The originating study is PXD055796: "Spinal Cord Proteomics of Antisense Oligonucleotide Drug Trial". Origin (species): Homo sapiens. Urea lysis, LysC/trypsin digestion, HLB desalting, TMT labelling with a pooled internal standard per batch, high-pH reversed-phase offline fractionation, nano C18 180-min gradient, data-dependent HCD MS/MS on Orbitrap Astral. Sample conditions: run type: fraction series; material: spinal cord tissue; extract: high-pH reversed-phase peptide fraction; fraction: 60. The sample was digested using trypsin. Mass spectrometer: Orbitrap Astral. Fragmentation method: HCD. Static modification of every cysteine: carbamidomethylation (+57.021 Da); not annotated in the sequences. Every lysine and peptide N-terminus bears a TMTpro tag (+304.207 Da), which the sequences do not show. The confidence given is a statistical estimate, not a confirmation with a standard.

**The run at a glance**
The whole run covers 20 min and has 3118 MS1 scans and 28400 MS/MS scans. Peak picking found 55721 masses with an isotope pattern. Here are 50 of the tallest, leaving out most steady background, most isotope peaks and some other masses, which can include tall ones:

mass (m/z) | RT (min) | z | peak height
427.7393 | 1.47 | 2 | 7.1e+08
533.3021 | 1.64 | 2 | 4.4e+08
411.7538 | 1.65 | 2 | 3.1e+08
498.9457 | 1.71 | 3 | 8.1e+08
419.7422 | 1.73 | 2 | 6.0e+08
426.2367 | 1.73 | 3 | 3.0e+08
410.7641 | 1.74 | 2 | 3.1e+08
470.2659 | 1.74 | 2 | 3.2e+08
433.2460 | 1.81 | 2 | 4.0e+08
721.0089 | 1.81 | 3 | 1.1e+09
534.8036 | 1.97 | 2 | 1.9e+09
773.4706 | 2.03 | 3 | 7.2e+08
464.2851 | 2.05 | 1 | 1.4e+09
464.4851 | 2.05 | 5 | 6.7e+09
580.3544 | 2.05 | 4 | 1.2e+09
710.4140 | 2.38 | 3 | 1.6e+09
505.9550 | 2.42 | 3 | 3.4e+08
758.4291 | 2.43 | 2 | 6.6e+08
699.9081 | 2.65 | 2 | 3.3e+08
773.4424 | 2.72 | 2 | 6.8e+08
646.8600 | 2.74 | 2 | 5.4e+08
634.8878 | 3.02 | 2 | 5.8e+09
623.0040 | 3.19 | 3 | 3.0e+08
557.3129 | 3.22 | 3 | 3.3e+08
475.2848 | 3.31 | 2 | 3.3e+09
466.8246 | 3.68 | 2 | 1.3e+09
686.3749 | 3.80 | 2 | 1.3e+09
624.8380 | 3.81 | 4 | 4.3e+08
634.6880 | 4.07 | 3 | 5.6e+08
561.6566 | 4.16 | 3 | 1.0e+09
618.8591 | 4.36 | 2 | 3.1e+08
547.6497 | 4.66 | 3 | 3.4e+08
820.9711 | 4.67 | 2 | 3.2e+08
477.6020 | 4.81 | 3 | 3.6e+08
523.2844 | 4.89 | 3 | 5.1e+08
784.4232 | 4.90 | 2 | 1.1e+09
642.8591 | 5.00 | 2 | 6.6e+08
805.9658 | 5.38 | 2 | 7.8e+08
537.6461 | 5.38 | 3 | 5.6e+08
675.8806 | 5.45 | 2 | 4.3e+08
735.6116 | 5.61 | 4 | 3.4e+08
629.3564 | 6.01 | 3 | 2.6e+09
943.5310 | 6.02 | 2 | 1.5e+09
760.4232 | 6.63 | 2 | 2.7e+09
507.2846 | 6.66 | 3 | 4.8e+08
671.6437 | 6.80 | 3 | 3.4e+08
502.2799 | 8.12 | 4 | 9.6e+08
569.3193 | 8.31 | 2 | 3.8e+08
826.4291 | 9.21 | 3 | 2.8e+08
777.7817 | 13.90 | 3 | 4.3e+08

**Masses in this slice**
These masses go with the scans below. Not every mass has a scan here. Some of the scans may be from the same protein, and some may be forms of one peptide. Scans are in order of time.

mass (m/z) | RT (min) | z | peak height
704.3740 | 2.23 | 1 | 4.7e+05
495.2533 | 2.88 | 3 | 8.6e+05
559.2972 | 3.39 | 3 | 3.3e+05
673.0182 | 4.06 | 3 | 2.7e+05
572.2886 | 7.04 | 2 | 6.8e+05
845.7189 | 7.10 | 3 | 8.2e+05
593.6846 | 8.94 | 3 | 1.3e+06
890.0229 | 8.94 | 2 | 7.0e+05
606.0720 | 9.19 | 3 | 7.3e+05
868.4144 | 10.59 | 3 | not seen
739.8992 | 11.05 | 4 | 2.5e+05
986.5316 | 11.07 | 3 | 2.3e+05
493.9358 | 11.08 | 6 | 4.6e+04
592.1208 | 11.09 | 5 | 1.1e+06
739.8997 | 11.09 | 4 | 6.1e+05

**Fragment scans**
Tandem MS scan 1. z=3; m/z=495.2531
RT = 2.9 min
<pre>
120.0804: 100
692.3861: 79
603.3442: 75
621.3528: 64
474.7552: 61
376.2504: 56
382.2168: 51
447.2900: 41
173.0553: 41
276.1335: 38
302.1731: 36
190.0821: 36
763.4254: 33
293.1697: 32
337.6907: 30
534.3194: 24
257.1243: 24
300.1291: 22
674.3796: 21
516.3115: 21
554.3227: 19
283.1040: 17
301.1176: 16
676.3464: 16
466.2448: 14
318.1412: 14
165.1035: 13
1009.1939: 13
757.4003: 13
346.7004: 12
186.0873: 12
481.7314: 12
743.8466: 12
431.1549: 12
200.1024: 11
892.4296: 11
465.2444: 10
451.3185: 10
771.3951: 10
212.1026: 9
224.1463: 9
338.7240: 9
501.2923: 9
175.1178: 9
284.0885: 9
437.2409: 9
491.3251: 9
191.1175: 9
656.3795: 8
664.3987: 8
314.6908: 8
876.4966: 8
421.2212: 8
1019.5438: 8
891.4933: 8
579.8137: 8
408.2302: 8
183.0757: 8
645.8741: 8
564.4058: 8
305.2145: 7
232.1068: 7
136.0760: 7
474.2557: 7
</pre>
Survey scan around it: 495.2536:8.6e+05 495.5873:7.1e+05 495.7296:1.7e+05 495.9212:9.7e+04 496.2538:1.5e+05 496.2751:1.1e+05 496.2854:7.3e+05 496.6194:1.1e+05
What it could be:
1. AASSAAQGAFQGN (prob. 0.99)
Protein: Secretory carrier-associated membrane protein 2 (SCAMP2, O15127)
Interpreted peaks:
<pre>
120.0804: 100 <F immonium>
692.3861: 79 <b5>
603.3442: 75 <b4-H2O>
621.3528: 64 <b4>
474.7552: 61 <unknown>
376.2504: 56 <b1>
382.2168: 51 <unknown>
447.2900: 41 <b2>
173.0553: 41 <y2-NH3>
276.1335: 38 <int FQ>
302.1731: 36 <unknown>
190.0821: 36 <y2>
763.4254: 33 <b6>
293.1697: 32 <unknown>
337.6907: 30 <unknown>
534.3194: 24 <b3>
257.1243: 24 <int AQG>
300.1291: 22 <y3-H2O>
674.3796: 21 <b5-H2O>
516.3115: 21 <b3-H2O>
554.3227: 19 <unknown>
283.1040: 17 <unknown>
301.1176: 16 <y3-NH3>
676.3464: 16 <unknown>
466.2448: 14 <unknown>
318.1412: 14 <y3>
165.1035: 13 <unknown>
1009.1939: 13 <unknown>
757.4003: 13 <unknown>
346.7004: 12 <unknown>
186.0873: 12 <int QG>
481.7314: 12 <unknown>
743.8466: 12 <unknown>
431.1549: 12 <unknown>
200.1024: 11 <int AQ>
892.4296: 11 <unknown>
465.2444: 10 <unknown>
451.3185: 10 <unknown>
771.3951: 10 <unknown>
212.1026: 9 <unknown>
224.1463: 9 <unknown>
338.7240: 9 <unknown>
501.2923: 9 <unknown>
175.1178: 9 <unknown>
284.0885: 9 <unknown>
437.2409: 9 <unknown>
491.3251: 9 <unknown>
191.1175: 9 <unknown>
656.3795: 8 <unknown>
664.3987: 8 <a5>
314.6908: 8 <unknown>
876.4966: 8 <unknown>
421.2212: 8 <unknown>
1019.5438: 8 <b9>
891.4933: 8 <b7>
579.8137: 8 <unknown>
408.2302: 8 <unknown>
183.0757: 8 <unknown>
645.8741: 8 <unknown>
564.4058: 8 <unknown>
305.2145: 7 <tag ion>
232.1068: 7 <unknown>
136.0760: 7 <unknown>
474.2557: 7 <unknown>
</pre>

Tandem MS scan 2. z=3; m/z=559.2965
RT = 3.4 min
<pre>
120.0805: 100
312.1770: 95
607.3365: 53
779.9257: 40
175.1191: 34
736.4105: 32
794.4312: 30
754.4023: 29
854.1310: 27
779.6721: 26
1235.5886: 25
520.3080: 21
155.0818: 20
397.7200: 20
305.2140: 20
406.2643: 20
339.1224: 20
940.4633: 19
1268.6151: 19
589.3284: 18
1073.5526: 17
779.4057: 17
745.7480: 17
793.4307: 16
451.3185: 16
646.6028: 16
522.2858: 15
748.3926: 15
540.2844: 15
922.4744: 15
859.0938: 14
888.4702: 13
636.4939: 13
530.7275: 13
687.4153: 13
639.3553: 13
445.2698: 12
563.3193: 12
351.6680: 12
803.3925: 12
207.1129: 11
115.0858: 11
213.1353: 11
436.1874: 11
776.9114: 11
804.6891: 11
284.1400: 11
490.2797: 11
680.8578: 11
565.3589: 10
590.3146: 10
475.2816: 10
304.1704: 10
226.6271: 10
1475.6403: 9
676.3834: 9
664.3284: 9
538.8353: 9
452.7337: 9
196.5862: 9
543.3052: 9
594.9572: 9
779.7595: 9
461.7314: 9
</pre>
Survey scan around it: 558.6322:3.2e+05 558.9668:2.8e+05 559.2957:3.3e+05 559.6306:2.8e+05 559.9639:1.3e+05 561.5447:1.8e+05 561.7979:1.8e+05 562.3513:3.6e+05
What it could be:
1. TNSFEGPVLDHR (prob. 0.99)
Protein: Complement component C8 beta chain (C8B, P07358)
Interpreted peaks:
<pre>
120.0805: 100 <F immonium>
312.1770: 95 <y2>
607.3365: 53 <b3>
779.9257: 40 <unknown>
175.1191: 34 <y1>
736.4105: 32 <y6>
794.4312: 30 <unknown>
754.4023: 29 <b4>
854.1310: 27 <unknown>
779.6721: 26 <unknown>
1235.5886: 25 <unknown>
520.3080: 21 <b2>
155.0818: 20 <int GP>
397.7200: 20 <unknown>
305.2140: 20 <tag ion>
406.2643: 20 <b1>
339.1224: 20 <unknown>
940.4633: 19 <b6>
1268.6151: 19 <unknown>
589.3284: 18 <b3-H2O>
1073.5526: 17 <unknown>
779.4057: 17 <unknown>
745.7480: 17 <unknown>
793.4307: 16 <y7>
451.3185: 16 <unknown>
646.6028: 16 <unknown>
522.2858: 15 <unknown>
748.3926: 15 <unknown>
540.2844: 15 <y4>
922.4744: 15 <y8>
859.0938: 14 <unknown>
888.4702: 13 <unknown>
636.4939: 13 <unknown>
530.7275: 13 <unknown>
687.4153: 13 <unknown>
639.3553: 13 <y5>
445.2698: 12 <unknown>
563.3193: 12 <unknown>
351.6680: 12 <unknown>
803.3925: 12 <unknown>
207.1129: 11 <unknown>
115.0858: 11 <unknown>
213.1353: 11 <unknown>
436.1874: 11 <unknown>
776.9114: 11 <unknown>
804.6891: 11 <unknown>
284.1400: 11 <unknown>
490.2797: 11 <unknown>
680.8578: 11 <unknown>
565.3589: 10 <unknown>
590.3146: 10 <b3-NH3>
475.2816: 10 <unknown>
304.1704: 10 <unknown>
226.6271: 10 <unknown>
1475.6403: 9 <unknown>
676.3834: 9 <unknown>
664.3284: 9 <unknown>
538.8353: 9 <unknown>
452.7337: 9 <y8-H2O^2+>
196.5862: 9 <unknown>
543.3052: 9 <unknown>
594.9572: 9 <unknown>
779.7595: 9 <unknown>
461.7314: 9 <unknown>
</pre>

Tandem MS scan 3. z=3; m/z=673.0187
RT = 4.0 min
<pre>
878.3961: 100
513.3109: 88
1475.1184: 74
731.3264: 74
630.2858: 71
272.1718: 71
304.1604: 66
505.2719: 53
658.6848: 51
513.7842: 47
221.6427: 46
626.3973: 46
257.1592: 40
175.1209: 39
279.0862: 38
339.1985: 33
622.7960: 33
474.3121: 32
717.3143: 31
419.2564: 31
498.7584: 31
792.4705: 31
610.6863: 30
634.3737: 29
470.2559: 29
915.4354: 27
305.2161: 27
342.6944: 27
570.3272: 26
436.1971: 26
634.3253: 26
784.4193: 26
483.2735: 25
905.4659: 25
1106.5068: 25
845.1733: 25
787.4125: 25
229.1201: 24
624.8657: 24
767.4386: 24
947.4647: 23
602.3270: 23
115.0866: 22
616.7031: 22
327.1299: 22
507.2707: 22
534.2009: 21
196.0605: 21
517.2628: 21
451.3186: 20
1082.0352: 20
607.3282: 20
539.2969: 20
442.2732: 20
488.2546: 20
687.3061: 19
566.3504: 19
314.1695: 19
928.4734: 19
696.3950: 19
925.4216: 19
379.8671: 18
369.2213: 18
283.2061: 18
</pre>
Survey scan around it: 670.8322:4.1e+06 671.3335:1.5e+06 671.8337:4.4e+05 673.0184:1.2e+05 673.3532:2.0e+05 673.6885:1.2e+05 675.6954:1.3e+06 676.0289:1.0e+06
What it could be:
1. HALQ(deam)RDIFTPNDER (prob. 0.90)
Protein: Exocyst complex component 1 (EXOC1, Q9NV70)
Interpreted peaks:
<pre>
878.3961: 100 <y7>
513.3109: 88 <b2>
1475.1184: 74 <unknown>
731.3264: 74 <y6>
630.2858: 71 <y5>
272.1718: 71 <unknown>
304.1604: 66 <y2>
505.2719: 53 <b6-NH3^2+>
658.6848: 51 <unknown>
513.7842: 47 <b6^2+>
221.6427: 46 <b1^2+>
626.3973: 46 <b3>
257.1592: 40 <b2^2+>
175.1209: 39 <y1>
279.0862: 38 <unknown>
339.1985: 33 <unknown>
622.7960: 33 <y10-H2O^2+>
474.3121: 32 <unknown>
717.3143: 31 <unknown>
419.2564: 31 <unknown>
498.7584: 31 <unknown>
792.4705: 31 <unknown>
610.6863: 30 <unknown>
634.3737: 29 <unknown>
470.2559: 29 <unknown>
915.4354: 27 <unknown>
305.2161: 27 <tag ion>
342.6944: 27 <unknown>
570.3272: 26 <b7^2+>
436.1971: 26 <unknown>
634.3253: 26 <unknown>
784.4193: 26 <unknown>
483.2735: 25 <unknown>
905.4659: 25 <unknown>
1106.5068: 25 <y9>
845.1733: 25 <unknown>
787.4125: 25 <unknown>
229.1201: 24 <unknown>
624.8657: 24 <unknown>
767.4386: 24 <unknown>
947.4647: 23 <unknown>
602.3270: 23 <unknown>
115.0866: 22 <unknown>
616.7031: 22 <unknown>
327.1299: 22 <int PND>
507.2707: 22 <unknown>
534.2009: 21 <unknown>
196.0605: 21 <unknown>
517.2628: 21 <unknown>
451.3186: 20 <unknown>
1082.0352: 20 <unknown>
607.3282: 20 <unknown>
539.2969: 20 <unknown>
442.2732: 20 <b1>
488.2546: 20 <unknown>
687.3061: 19 <unknown>
566.3504: 19 <unknown>
314.1695: 19 <int ALQ(deam)>
928.4734: 19 <unknown>
696.3950: 19 <unknown>
925.4216: 19 <unknown>
379.8671: 18 <unknown>
369.2213: 18 <b4-H2O^2+>
283.2061: 18 <unknown>
</pre>

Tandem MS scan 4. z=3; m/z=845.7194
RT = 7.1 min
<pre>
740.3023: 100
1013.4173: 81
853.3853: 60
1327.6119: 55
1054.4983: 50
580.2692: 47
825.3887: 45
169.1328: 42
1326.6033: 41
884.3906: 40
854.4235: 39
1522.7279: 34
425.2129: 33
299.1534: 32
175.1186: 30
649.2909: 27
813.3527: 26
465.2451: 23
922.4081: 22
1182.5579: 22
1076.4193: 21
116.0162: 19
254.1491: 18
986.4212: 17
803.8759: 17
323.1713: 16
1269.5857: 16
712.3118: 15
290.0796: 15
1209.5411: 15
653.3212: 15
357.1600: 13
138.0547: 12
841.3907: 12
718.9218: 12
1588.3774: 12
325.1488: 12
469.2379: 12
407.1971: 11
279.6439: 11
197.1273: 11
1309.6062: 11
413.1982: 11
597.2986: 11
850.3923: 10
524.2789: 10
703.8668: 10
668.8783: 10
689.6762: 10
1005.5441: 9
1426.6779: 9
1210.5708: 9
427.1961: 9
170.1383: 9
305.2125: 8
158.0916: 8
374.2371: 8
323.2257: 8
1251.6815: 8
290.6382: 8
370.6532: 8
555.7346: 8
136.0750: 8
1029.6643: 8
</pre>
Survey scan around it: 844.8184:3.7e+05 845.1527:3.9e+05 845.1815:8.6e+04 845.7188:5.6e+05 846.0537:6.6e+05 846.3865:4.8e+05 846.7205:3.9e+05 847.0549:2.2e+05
What it could be:
1. CDCICPVGSQGLACEVSYR (prob. 0.99)
Protein: Complement component C8 beta chain (C8B, P07358)
Interpreted peaks:
<pre>
740.3023: 100 <b3>
1013.4173: 81 <b5>
853.3853: 60 <b4>
1327.6119: 55 <y12 isotope>
1054.4983: 50 <y9>
580.2692: 47 <b2>
825.3887: 45 <a4>
169.1328: 42 <int PV-CO>
1326.6033: 41 <y12>
884.3906: 40 <y7>
854.4235: 39 <unknown>
1522.7279: 34 <y14>
425.2129: 33 <y3>
299.1534: 32 <unknown>
175.1186: 30 <y1>
649.2909: 27 <unknown>
813.3527: 26 <y6>
465.2451: 23 <b1>
922.4081: 22 <unknown>
1182.5579: 22 <y10>
1076.4193: 21 <unknown>
116.0162: 19 <unknown>
254.1491: 18 <int PVG>
986.4212: 17 <unknown>
803.8759: 17 <unknown>
323.1713: 16 <unknown>
1269.5857: 16 <y11>
712.3118: 15 <a3>
290.0796: 15 <int CE>
1209.5411: 15 <b7>
653.3212: 15 <y5>
357.1600: 13 <int CPV>
138.0547: 12 <unknown>
841.3907: 12 <unknown>
718.9218: 12 <unknown>
1588.3774: 12 <unknown>
325.1488: 12 <unknown>
469.2379: 12 <int PVGSQ>
407.1971: 11 <y3-H2O>
279.6439: 11 <unknown>
197.1273: 11 <int PV>
1309.6062: 11 <unknown>
413.1982: 11 <unknown>
597.2986: 11 <unknown>
850.3923: 10 <unknown>
524.2789: 10 <y4>
703.8668: 10 <unknown>
668.8783: 10 <unknown>
689.6762: 10 <unknown>
1005.5441: 9 <unknown>
1426.6779: 9 <unknown>
1210.5708: 9 <unknown>
427.1961: 9 <unknown>
170.1383: 9 <int PV-CO isotope>
305.2125: 8 <tag ion>
158.0916: 8 <y1-NH3>
374.2371: 8 <unknown>
323.2257: 8 <unknown>
1251.6815: 8 <unknown>
290.6382: 8 <unknown>
370.6532: 8 <unknown>
555.7346: 8 <unknown>
136.0750: 8 <Y immonium>
1029.6643: 8 <unknown>
</pre>

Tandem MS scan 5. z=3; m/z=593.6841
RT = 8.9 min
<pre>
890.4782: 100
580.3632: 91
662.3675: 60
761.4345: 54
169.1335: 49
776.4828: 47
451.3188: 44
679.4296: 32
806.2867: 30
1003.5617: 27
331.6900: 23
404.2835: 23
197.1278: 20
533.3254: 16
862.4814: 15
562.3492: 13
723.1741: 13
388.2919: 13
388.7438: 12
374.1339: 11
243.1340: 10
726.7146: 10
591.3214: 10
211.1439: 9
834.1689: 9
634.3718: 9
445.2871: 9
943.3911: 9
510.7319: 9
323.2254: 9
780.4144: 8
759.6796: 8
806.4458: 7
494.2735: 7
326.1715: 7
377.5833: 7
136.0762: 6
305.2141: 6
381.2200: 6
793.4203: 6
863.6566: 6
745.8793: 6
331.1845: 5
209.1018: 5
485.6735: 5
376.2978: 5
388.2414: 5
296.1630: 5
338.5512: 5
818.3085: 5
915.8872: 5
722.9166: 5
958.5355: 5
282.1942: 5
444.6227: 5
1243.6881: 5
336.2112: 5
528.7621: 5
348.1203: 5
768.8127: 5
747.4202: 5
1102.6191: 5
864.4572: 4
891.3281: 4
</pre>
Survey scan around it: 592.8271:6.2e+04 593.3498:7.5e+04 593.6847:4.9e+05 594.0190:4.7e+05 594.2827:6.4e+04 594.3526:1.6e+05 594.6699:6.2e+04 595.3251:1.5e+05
What it could be:
1. VEEVELPVEK (prob. 0.99)
Protein: Protein arginine N-methyltransferase 1 (PRMT1, Q99873) (or a close relative)
Interpreted peaks:
<pre>
890.4782: 100 <b5>
580.3632: 91 <y2>
662.3675: 60 <b3>
761.4345: 54 <b4>
169.1335: 49 <int PV-CO>
776.4828: 47 <y4>
451.3188: 44 <y1>
679.4296: 32 <y3>
806.2867: 30 <unknown>
1003.5617: 27 <b6>
331.6900: 23 <unknown>
404.2835: 23 <b1>
197.1278: 20 <int PV>
533.3254: 16 <b2>
862.4814: 15 <a5>
562.3492: 13 <y2-H2O>
723.1741: 13 <unknown>
388.2919: 13 <unknown>
388.7438: 12 <y4^2+>
374.1339: 11 <unknown>
243.1340: 10 <int EL>
726.7146: 10 <unknown>
591.3214: 10 <unknown>
211.1439: 9 <int LP>
834.1689: 9 <unknown>
634.3718: 9 <a3>
445.2871: 9 <y5^2+>
943.3911: 9 <unknown>
510.7319: 9 <unknown>
323.2254: 9 <unknown>
780.4144: 8 <unknown>
759.6796: 8 <unknown>
806.4458: 7 <unknown>
494.2735: 7 <unknown>
326.1715: 7 <int PVE>
377.5833: 7 <unknown>
136.0762: 6 <unknown>
305.2141: 6 <tag ion>
381.2200: 6 <unknown>
793.4203: 6 <unknown>
863.6566: 6 <unknown>
745.8793: 6 <unknown>
331.1845: 5 <unknown>
209.1018: 5 <unknown>
485.6735: 5 <unknown>
376.2978: 5 <unknown>
388.2414: 5 <unknown>
296.1630: 5 <unknown>
338.5512: 5 <unknown>
818.3085: 5 <unknown>
915.8872: 5 <unknown>
722.9166: 5 <unknown>
958.5355: 5 <unknown>
282.1942: 5 <unknown>
444.6227: 5 <unknown>
1243.6881: 5 <unknown>
336.2112: 5 <unknown>
528.7621: 5 <unknown>
348.1203: 5 <unknown>
768.8127: 5 <unknown>
747.4202: 5 <unknown>
1102.6191: 5 <unknown>
864.4572: 4 <unknown>
891.3281: 4 <unknown>
</pre>

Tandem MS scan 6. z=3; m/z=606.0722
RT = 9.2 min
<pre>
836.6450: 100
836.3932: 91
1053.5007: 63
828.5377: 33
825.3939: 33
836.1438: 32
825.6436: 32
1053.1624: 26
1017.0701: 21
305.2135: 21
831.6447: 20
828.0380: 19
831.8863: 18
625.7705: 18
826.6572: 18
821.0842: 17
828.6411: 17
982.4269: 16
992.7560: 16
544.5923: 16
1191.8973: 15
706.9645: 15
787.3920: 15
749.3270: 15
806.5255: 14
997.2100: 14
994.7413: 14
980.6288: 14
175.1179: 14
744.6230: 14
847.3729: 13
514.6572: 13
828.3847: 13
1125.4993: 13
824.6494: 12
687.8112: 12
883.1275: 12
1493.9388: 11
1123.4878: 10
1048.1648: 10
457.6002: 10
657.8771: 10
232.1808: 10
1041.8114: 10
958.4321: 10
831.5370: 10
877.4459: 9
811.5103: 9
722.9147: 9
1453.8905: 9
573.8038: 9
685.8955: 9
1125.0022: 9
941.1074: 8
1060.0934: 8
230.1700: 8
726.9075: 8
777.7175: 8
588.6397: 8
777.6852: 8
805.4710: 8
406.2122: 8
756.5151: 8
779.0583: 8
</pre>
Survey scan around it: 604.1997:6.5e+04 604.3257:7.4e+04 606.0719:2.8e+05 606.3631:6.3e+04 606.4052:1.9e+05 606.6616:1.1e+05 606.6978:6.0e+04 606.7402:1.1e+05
What it could be:
1. VKPLLLQLQR (prob. 0.90)
Protein: Cullin-7 (CUL7, Q14999)
Interpreted peaks:
<pre>
836.6450: 100 <unknown>
836.3932: 91 <unknown>
1053.5007: 63 <unknown>
828.5377: 33 <unknown>
825.3939: 33 <unknown>
836.1438: 32 <unknown>
825.6436: 32 <unknown>
1053.1624: 26 <unknown>
1017.0701: 21 <unknown>
305.2135: 21 <tag ion>
831.6447: 20 <unknown>
828.0380: 19 <unknown>
831.8863: 18 <unknown>
625.7705: 18 <unknown>
826.6572: 18 <unknown>
821.0842: 17 <unknown>
828.6411: 17 <unknown>
982.4269: 16 <unknown>
992.7560: 16 <unknown>
544.5923: 16 <unknown>
1191.8973: 15 <unknown>
706.9645: 15 <y9^2+>
787.3920: 15 <unknown>
749.3270: 15 <unknown>
806.5255: 14 <unknown>
997.2100: 14 <unknown>
994.7413: 14 <unknown>
980.6288: 14 <y8>
175.1179: 14 <y1>
744.6230: 14 <unknown>
847.3729: 13 <unknown>
514.6572: 13 <unknown>
828.3847: 13 <unknown>
1125.4993: 13 <unknown>
824.6494: 12 <unknown>
687.8112: 12 <unknown>
883.1275: 12 <unknown>
1493.9388: 11 <unknown>
1123.4878: 10 <unknown>
1048.1648: 10 <unknown>
457.6002: 10 <unknown>
657.8771: 10 <unknown>
232.1808: 10 <unknown>
1041.8114: 10 <unknown>
958.4321: 10 <unknown>
831.5370: 10 <unknown>
877.4459: 9 <unknown>
811.5103: 9 <unknown>
722.9147: 9 <unknown>
1453.8905: 9 <unknown>
573.8038: 9 <unknown>
685.8955: 9 <unknown>
1125.0022: 9 <unknown>
941.1074: 8 <unknown>
1060.0934: 8 <unknown>
230.1700: 8 <unknown>
726.9075: 8 <unknown>
777.7175: 8 <unknown>
588.6397: 8 <unknown>
777.6852: 8 <unknown>
805.4710: 8 <unknown>
406.2122: 8 <unknown>
756.5151: 8 <unknown>
779.0583: 8 <unknown>
</pre>

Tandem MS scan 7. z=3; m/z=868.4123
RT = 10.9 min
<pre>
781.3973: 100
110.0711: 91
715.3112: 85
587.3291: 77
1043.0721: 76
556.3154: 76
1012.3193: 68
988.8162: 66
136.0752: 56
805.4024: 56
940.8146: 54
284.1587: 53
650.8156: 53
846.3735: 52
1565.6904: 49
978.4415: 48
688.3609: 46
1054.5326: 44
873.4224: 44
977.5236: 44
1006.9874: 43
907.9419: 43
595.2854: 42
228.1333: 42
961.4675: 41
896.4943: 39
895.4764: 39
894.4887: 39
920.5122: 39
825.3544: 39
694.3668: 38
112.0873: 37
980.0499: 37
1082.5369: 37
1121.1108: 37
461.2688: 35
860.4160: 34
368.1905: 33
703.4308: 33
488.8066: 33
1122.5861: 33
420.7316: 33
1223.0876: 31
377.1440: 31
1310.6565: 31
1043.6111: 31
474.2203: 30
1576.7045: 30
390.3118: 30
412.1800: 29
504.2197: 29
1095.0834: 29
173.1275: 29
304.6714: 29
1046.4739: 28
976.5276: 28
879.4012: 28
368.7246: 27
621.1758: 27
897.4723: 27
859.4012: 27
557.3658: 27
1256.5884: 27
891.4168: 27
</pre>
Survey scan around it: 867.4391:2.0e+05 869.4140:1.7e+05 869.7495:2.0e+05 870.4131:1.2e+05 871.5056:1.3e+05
What it could be:
1. SQSSSLLDMGNMSASDLDVADR (prob. 0.90)
Protein: Exocyst complex component 1 (EXOC1, Q9NV70)
Interpreted peaks:
<pre>
781.3973: 100 <b5>
110.0711: 91 <unknown>
715.3112: 85 <unknown>
587.3291: 77 <unknown>
1043.0721: 76 <unknown>
556.3154: 76 <unknown>
1012.3193: 68 <unknown>
988.8162: 66 <unknown>
136.0752: 56 <unknown>
805.4024: 56 <unknown>
940.8146: 54 <unknown>
284.1587: 53 <unknown>
650.8156: 53 <unknown>
846.3735: 52 <y16-H2O^2+>
1565.6904: 49 <unknown>
978.4415: 48 <unknown>
688.3609: 46 <y6>
1054.5326: 44 <unknown>
873.4224: 44 <unknown>
977.5236: 44 <unknown>
1006.9874: 43 <unknown>
907.9419: 43 <unknown>
595.2854: 42 <unknown>
228.1333: 42 <unknown>
961.4675: 41 <y9>
896.4943: 39 <unknown>
895.4764: 39 <unknown>
894.4887: 39 <b6>
920.5122: 39 <unknown>
825.3544: 39 <unknown>
694.3668: 38 <b4>
112.0873: 37 <R-NH3 immonium>
980.0499: 37 <unknown>
1082.5369: 37 <unknown>
1121.1108: 37 <unknown>
461.2688: 35 <unknown>
860.4160: 34 <unknown>
368.1905: 33 <unknown>
703.4308: 33 <unknown>
488.8066: 33 <unknown>
1122.5861: 33 <b8>
420.7316: 33 <unknown>
1223.0876: 31 <unknown>
377.1440: 31 <unknown>
1310.6565: 31 <b10>
1043.6111: 31 <unknown>
474.2203: 30 <unknown>
1576.7045: 30 <unknown>
390.3118: 30 <unknown>
412.1800: 29 <unknown>
504.2197: 29 <unknown>
1095.0834: 29 <unknown>
173.1275: 29 <unknown>
304.6714: 29 <unknown>
1046.4739: 28 <unknown>
976.5276: 28 <unknown>
879.4012: 28 <unknown>
368.7246: 27 <unknown>
621.1758: 27 <unknown>
897.4723: 27 <unknown>
859.4012: 27 <unknown>
557.3658: 27 <unknown>
1256.5884: 27 <unknown>
891.4168: 27 <unknown>
</pre>

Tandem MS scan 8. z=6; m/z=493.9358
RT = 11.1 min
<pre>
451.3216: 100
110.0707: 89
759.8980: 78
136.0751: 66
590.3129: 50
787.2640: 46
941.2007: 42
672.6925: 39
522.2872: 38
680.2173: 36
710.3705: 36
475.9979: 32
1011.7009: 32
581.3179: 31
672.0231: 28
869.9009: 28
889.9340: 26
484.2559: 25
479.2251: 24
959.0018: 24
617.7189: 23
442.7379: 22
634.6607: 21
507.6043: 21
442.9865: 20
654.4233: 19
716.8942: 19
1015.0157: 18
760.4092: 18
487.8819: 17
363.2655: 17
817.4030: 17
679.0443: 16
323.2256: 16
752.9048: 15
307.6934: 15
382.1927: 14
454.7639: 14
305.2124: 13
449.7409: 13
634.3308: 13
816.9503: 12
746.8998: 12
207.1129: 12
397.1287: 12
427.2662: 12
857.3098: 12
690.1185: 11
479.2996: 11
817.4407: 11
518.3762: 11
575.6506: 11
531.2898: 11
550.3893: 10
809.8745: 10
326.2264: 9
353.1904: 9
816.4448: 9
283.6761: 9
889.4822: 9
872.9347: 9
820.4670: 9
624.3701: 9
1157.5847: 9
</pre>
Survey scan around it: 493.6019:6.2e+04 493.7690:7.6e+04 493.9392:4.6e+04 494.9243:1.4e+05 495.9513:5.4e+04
What it could be: unknown

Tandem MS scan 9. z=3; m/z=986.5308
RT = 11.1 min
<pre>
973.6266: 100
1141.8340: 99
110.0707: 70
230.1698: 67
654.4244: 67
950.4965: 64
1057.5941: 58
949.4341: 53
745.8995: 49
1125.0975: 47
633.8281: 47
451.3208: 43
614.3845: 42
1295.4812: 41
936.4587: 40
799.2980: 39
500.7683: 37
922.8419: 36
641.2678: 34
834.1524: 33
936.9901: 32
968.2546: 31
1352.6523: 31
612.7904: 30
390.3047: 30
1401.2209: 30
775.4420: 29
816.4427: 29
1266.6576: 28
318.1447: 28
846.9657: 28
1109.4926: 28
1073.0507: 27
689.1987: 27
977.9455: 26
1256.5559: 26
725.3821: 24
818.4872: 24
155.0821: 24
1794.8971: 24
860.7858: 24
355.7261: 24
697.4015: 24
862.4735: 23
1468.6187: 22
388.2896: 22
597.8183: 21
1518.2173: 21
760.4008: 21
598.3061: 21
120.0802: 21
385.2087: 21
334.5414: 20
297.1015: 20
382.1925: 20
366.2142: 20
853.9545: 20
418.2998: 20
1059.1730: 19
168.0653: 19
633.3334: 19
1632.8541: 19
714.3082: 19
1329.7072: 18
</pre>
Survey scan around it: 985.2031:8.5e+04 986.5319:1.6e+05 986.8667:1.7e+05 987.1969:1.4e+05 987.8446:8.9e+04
What it could be:
1. LVHWCHGAPGVIHMLMQAYK isolated at M+1 (prob. 0.90)
Protein: LanC-like protein 2 (LANCL2, Q9NS86)
Interpreted peaks:
<pre>
973.6266: 100 <unknown>
1141.8340: 99 <unknown>
110.0707: 70 <H immonium>
230.1698: 67 <unknown>
654.4244: 67 <b3>
950.4965: 64 <b14^2+>
1057.5941: 58 <y6>
949.4341: 53 <unknown>
745.8995: 49 <unknown>
1125.0975: 47 <unknown>
633.8281: 47 <unknown>
451.3208: 43 <y1>
614.3845: 42 <y2>
1295.4812: 41 <unknown>
936.4587: 40 <unknown>
799.2980: 39 <unknown>
500.7683: 37 <b5^2+>
922.8419: 36 <unknown>
641.2678: 34 <unknown>
834.1524: 33 <unknown>
936.9901: 32 <unknown>
968.2546: 31 <unknown>
1352.6523: 31 <unknown>
612.7904: 30 <unknown>
390.3047: 30 <a1>
1401.2209: 30 <unknown>
775.4420: 29 <unknown>
816.4427: 29 <b12^2+>
1266.6576: 28 <unknown>
318.1447: 28 <unknown>
846.9657: 28 <unknown>
1109.4926: 28 <unknown>
1073.0507: 27 <unknown>
689.1987: 27 <unknown>
977.9455: 26 <unknown>
1256.5559: 26 <unknown>
725.3821: 24 <unknown>
818.4872: 24 <unknown>
155.0821: 24 <unknown>
1794.8971: 24 <unknown>
860.7858: 24 <unknown>
355.7261: 24 <unknown>
697.4015: 24 <unknown>
862.4735: 23 <unknown>
1468.6187: 22 <unknown>
388.2896: 22 <unknown>
597.8183: 21 <b7^2+>
1518.2173: 21 <unknown>
760.4008: 21 <unknown>
598.3061: 21 <unknown>
120.0802: 21 <unknown>
385.2087: 21 <unknown>
334.5414: 20 <unknown>
297.1015: 20 <unknown>
382.1925: 20 <int IHM>
366.2142: 20 <unknown>
853.9545: 20 <unknown>
418.2998: 20 <b1>
1059.1730: 19 <unknown>
168.0653: 19 <unknown>
633.3334: 19 <b8^2+>
1632.8541: 19 <unknown>
714.3082: 19 <unknown>
1329.7072: 18 <unknown>
</pre>

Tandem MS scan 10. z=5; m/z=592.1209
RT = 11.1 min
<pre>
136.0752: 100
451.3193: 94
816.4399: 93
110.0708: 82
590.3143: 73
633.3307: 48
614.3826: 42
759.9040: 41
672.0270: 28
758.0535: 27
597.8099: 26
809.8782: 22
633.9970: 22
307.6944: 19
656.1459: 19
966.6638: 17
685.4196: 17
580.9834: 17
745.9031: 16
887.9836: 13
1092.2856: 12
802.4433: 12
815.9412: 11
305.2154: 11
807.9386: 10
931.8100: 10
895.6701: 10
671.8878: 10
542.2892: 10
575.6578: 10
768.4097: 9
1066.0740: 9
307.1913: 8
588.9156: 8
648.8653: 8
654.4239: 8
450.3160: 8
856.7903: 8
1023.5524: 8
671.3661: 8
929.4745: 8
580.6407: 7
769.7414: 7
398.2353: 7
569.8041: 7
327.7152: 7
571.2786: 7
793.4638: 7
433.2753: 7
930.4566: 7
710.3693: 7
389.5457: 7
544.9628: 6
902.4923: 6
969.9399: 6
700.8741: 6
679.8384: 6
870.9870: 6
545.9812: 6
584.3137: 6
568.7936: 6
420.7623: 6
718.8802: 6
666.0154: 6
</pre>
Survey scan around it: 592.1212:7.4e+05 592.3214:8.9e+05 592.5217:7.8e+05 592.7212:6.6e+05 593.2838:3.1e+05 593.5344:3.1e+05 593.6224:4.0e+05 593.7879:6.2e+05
What it could be:
1. LVHWCHGAPGVIHMLMQAYK (prob. 0.99)
Protein: LanC-like protein 2 (LANCL2, Q9NS86)
Interpreted peaks:
<pre>
136.0752: 100 <Y immonium>
451.3193: 94 <y1>
816.4399: 93 <b12^2+>
110.0708: 82 <H immonium>
590.3143: 73 <b13^3+>
633.3307: 48 <b8^2+>
614.3826: 42 <y2>
759.9040: 41 <b11^2+>
672.0270: 28 <unknown>
758.0535: 27 <b17^3+>
597.8099: 26 <b7^2+>
809.8782: 22 <unknown>
633.9970: 22 <b14^3+>
307.6944: 19 <y2^2+>
656.1459: 19 <unknown>
966.6638: 17 <unknown>
685.4196: 17 <y3>
580.9834: 17 <unknown>
745.9031: 16 <unknown>
887.9836: 13 <unknown>
1092.2856: 12 <unknown>
802.4433: 12 <unknown>
815.9412: 11 <unknown>
305.2154: 11 <tag ion>
807.9386: 10 <unknown>
931.8100: 10 <unknown>
895.6701: 10 <unknown>
671.8878: 10 <unknown>
542.2892: 10 <unknown>
575.6578: 10 <unknown>
768.4097: 9 <unknown>
1066.0740: 9 <unknown>
307.1913: 8 <unknown>
588.9156: 8 <unknown>
648.8653: 8 <unknown>
654.4239: 8 <b3>
450.3160: 8 <unknown>
856.7903: 8 <unknown>
1023.5524: 8 <unknown>
671.3661: 8 <unknown>
929.4745: 8 <unknown>
580.6407: 7 <unknown>
769.7414: 7 <unknown>
398.2353: 7 <unknown>
569.8041: 7 <unknown>
327.7152: 7 <b3^2+>
571.2786: 7 <unknown>
793.4638: 7 <unknown>
433.2753: 7 <unknown>
930.4566: 7 <unknown>
710.3693: 7 <b10^2+>
389.5457: 7 <unknown>
544.9628: 6 <unknown>
902.4923: 6 <unknown>
969.9399: 6 <unknown>
700.8741: 6 <unknown>
679.8384: 6 <unknown>
870.9870: 6 <unknown>
545.9812: 6 <unknown>
584.3137: 6 <unknown>
568.7936: 6 <unknown>
420.7623: 6 <b4^2+>
718.8802: 6 <unknown>
666.0154: 6 <unknown>
</pre>

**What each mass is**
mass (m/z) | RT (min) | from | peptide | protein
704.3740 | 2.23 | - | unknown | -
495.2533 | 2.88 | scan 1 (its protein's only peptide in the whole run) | AASSAAQGAFQGN | SCAMP2 (rests on one peptide)
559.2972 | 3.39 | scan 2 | TNSFEGPVLDHR | C8B
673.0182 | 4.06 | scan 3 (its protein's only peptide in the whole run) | HALQ(deam)RDIFTPNDER | EXOC1 (rests on one peptide)
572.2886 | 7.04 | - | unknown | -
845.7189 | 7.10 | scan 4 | CDCICPVGSQGLACEVSYR | C8B
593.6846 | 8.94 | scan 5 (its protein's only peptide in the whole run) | VEEVELPVEK | PRMT1 (or a close relative) (rests on one peptide)
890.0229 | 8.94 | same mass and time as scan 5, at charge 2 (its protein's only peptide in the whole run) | VEEVELPVEK | PRMT1 (or a close relative) (rests on one peptide)
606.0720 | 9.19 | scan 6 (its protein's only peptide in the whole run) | VKPLLLQLQR | CUL7 (rests on one peptide)
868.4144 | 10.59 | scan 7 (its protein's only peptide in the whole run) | SQSSSLLDMGNMSASDLDVADR | EXOC1 (rests on one peptide)
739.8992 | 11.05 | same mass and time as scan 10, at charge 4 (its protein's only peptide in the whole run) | LVHWCHGAPGVIHMLMQAYK | LANCL2 (rests on one peptide)
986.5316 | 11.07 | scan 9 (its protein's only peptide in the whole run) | LVHWCHGAPGVIHMLMQAYK isolated at M+1 | LANCL2 (rests on one peptide)
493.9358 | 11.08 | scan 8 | unknown | -
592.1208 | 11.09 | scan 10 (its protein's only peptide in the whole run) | LVHWCHGAPGVIHMLMQAYK | LANCL2 (rests on one peptide)
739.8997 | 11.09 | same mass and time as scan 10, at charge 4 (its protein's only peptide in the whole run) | LVHWCHGAPGVIHMLMQAYK | LANCL2 (rests on one peptide)

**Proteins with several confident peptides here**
- Scans 2 and 4: 2 peptides of Complement component C8 beta chain (C8B, P07358). These scans cover residues 183-194 and 521-539 of its 591 residues.
- Scans 3 and 7: 2 peptides of Exocyst complex component 1 (EXOC1, Q9NV70). These scans cover residues 6-19 and 487-508 of its 894 residues.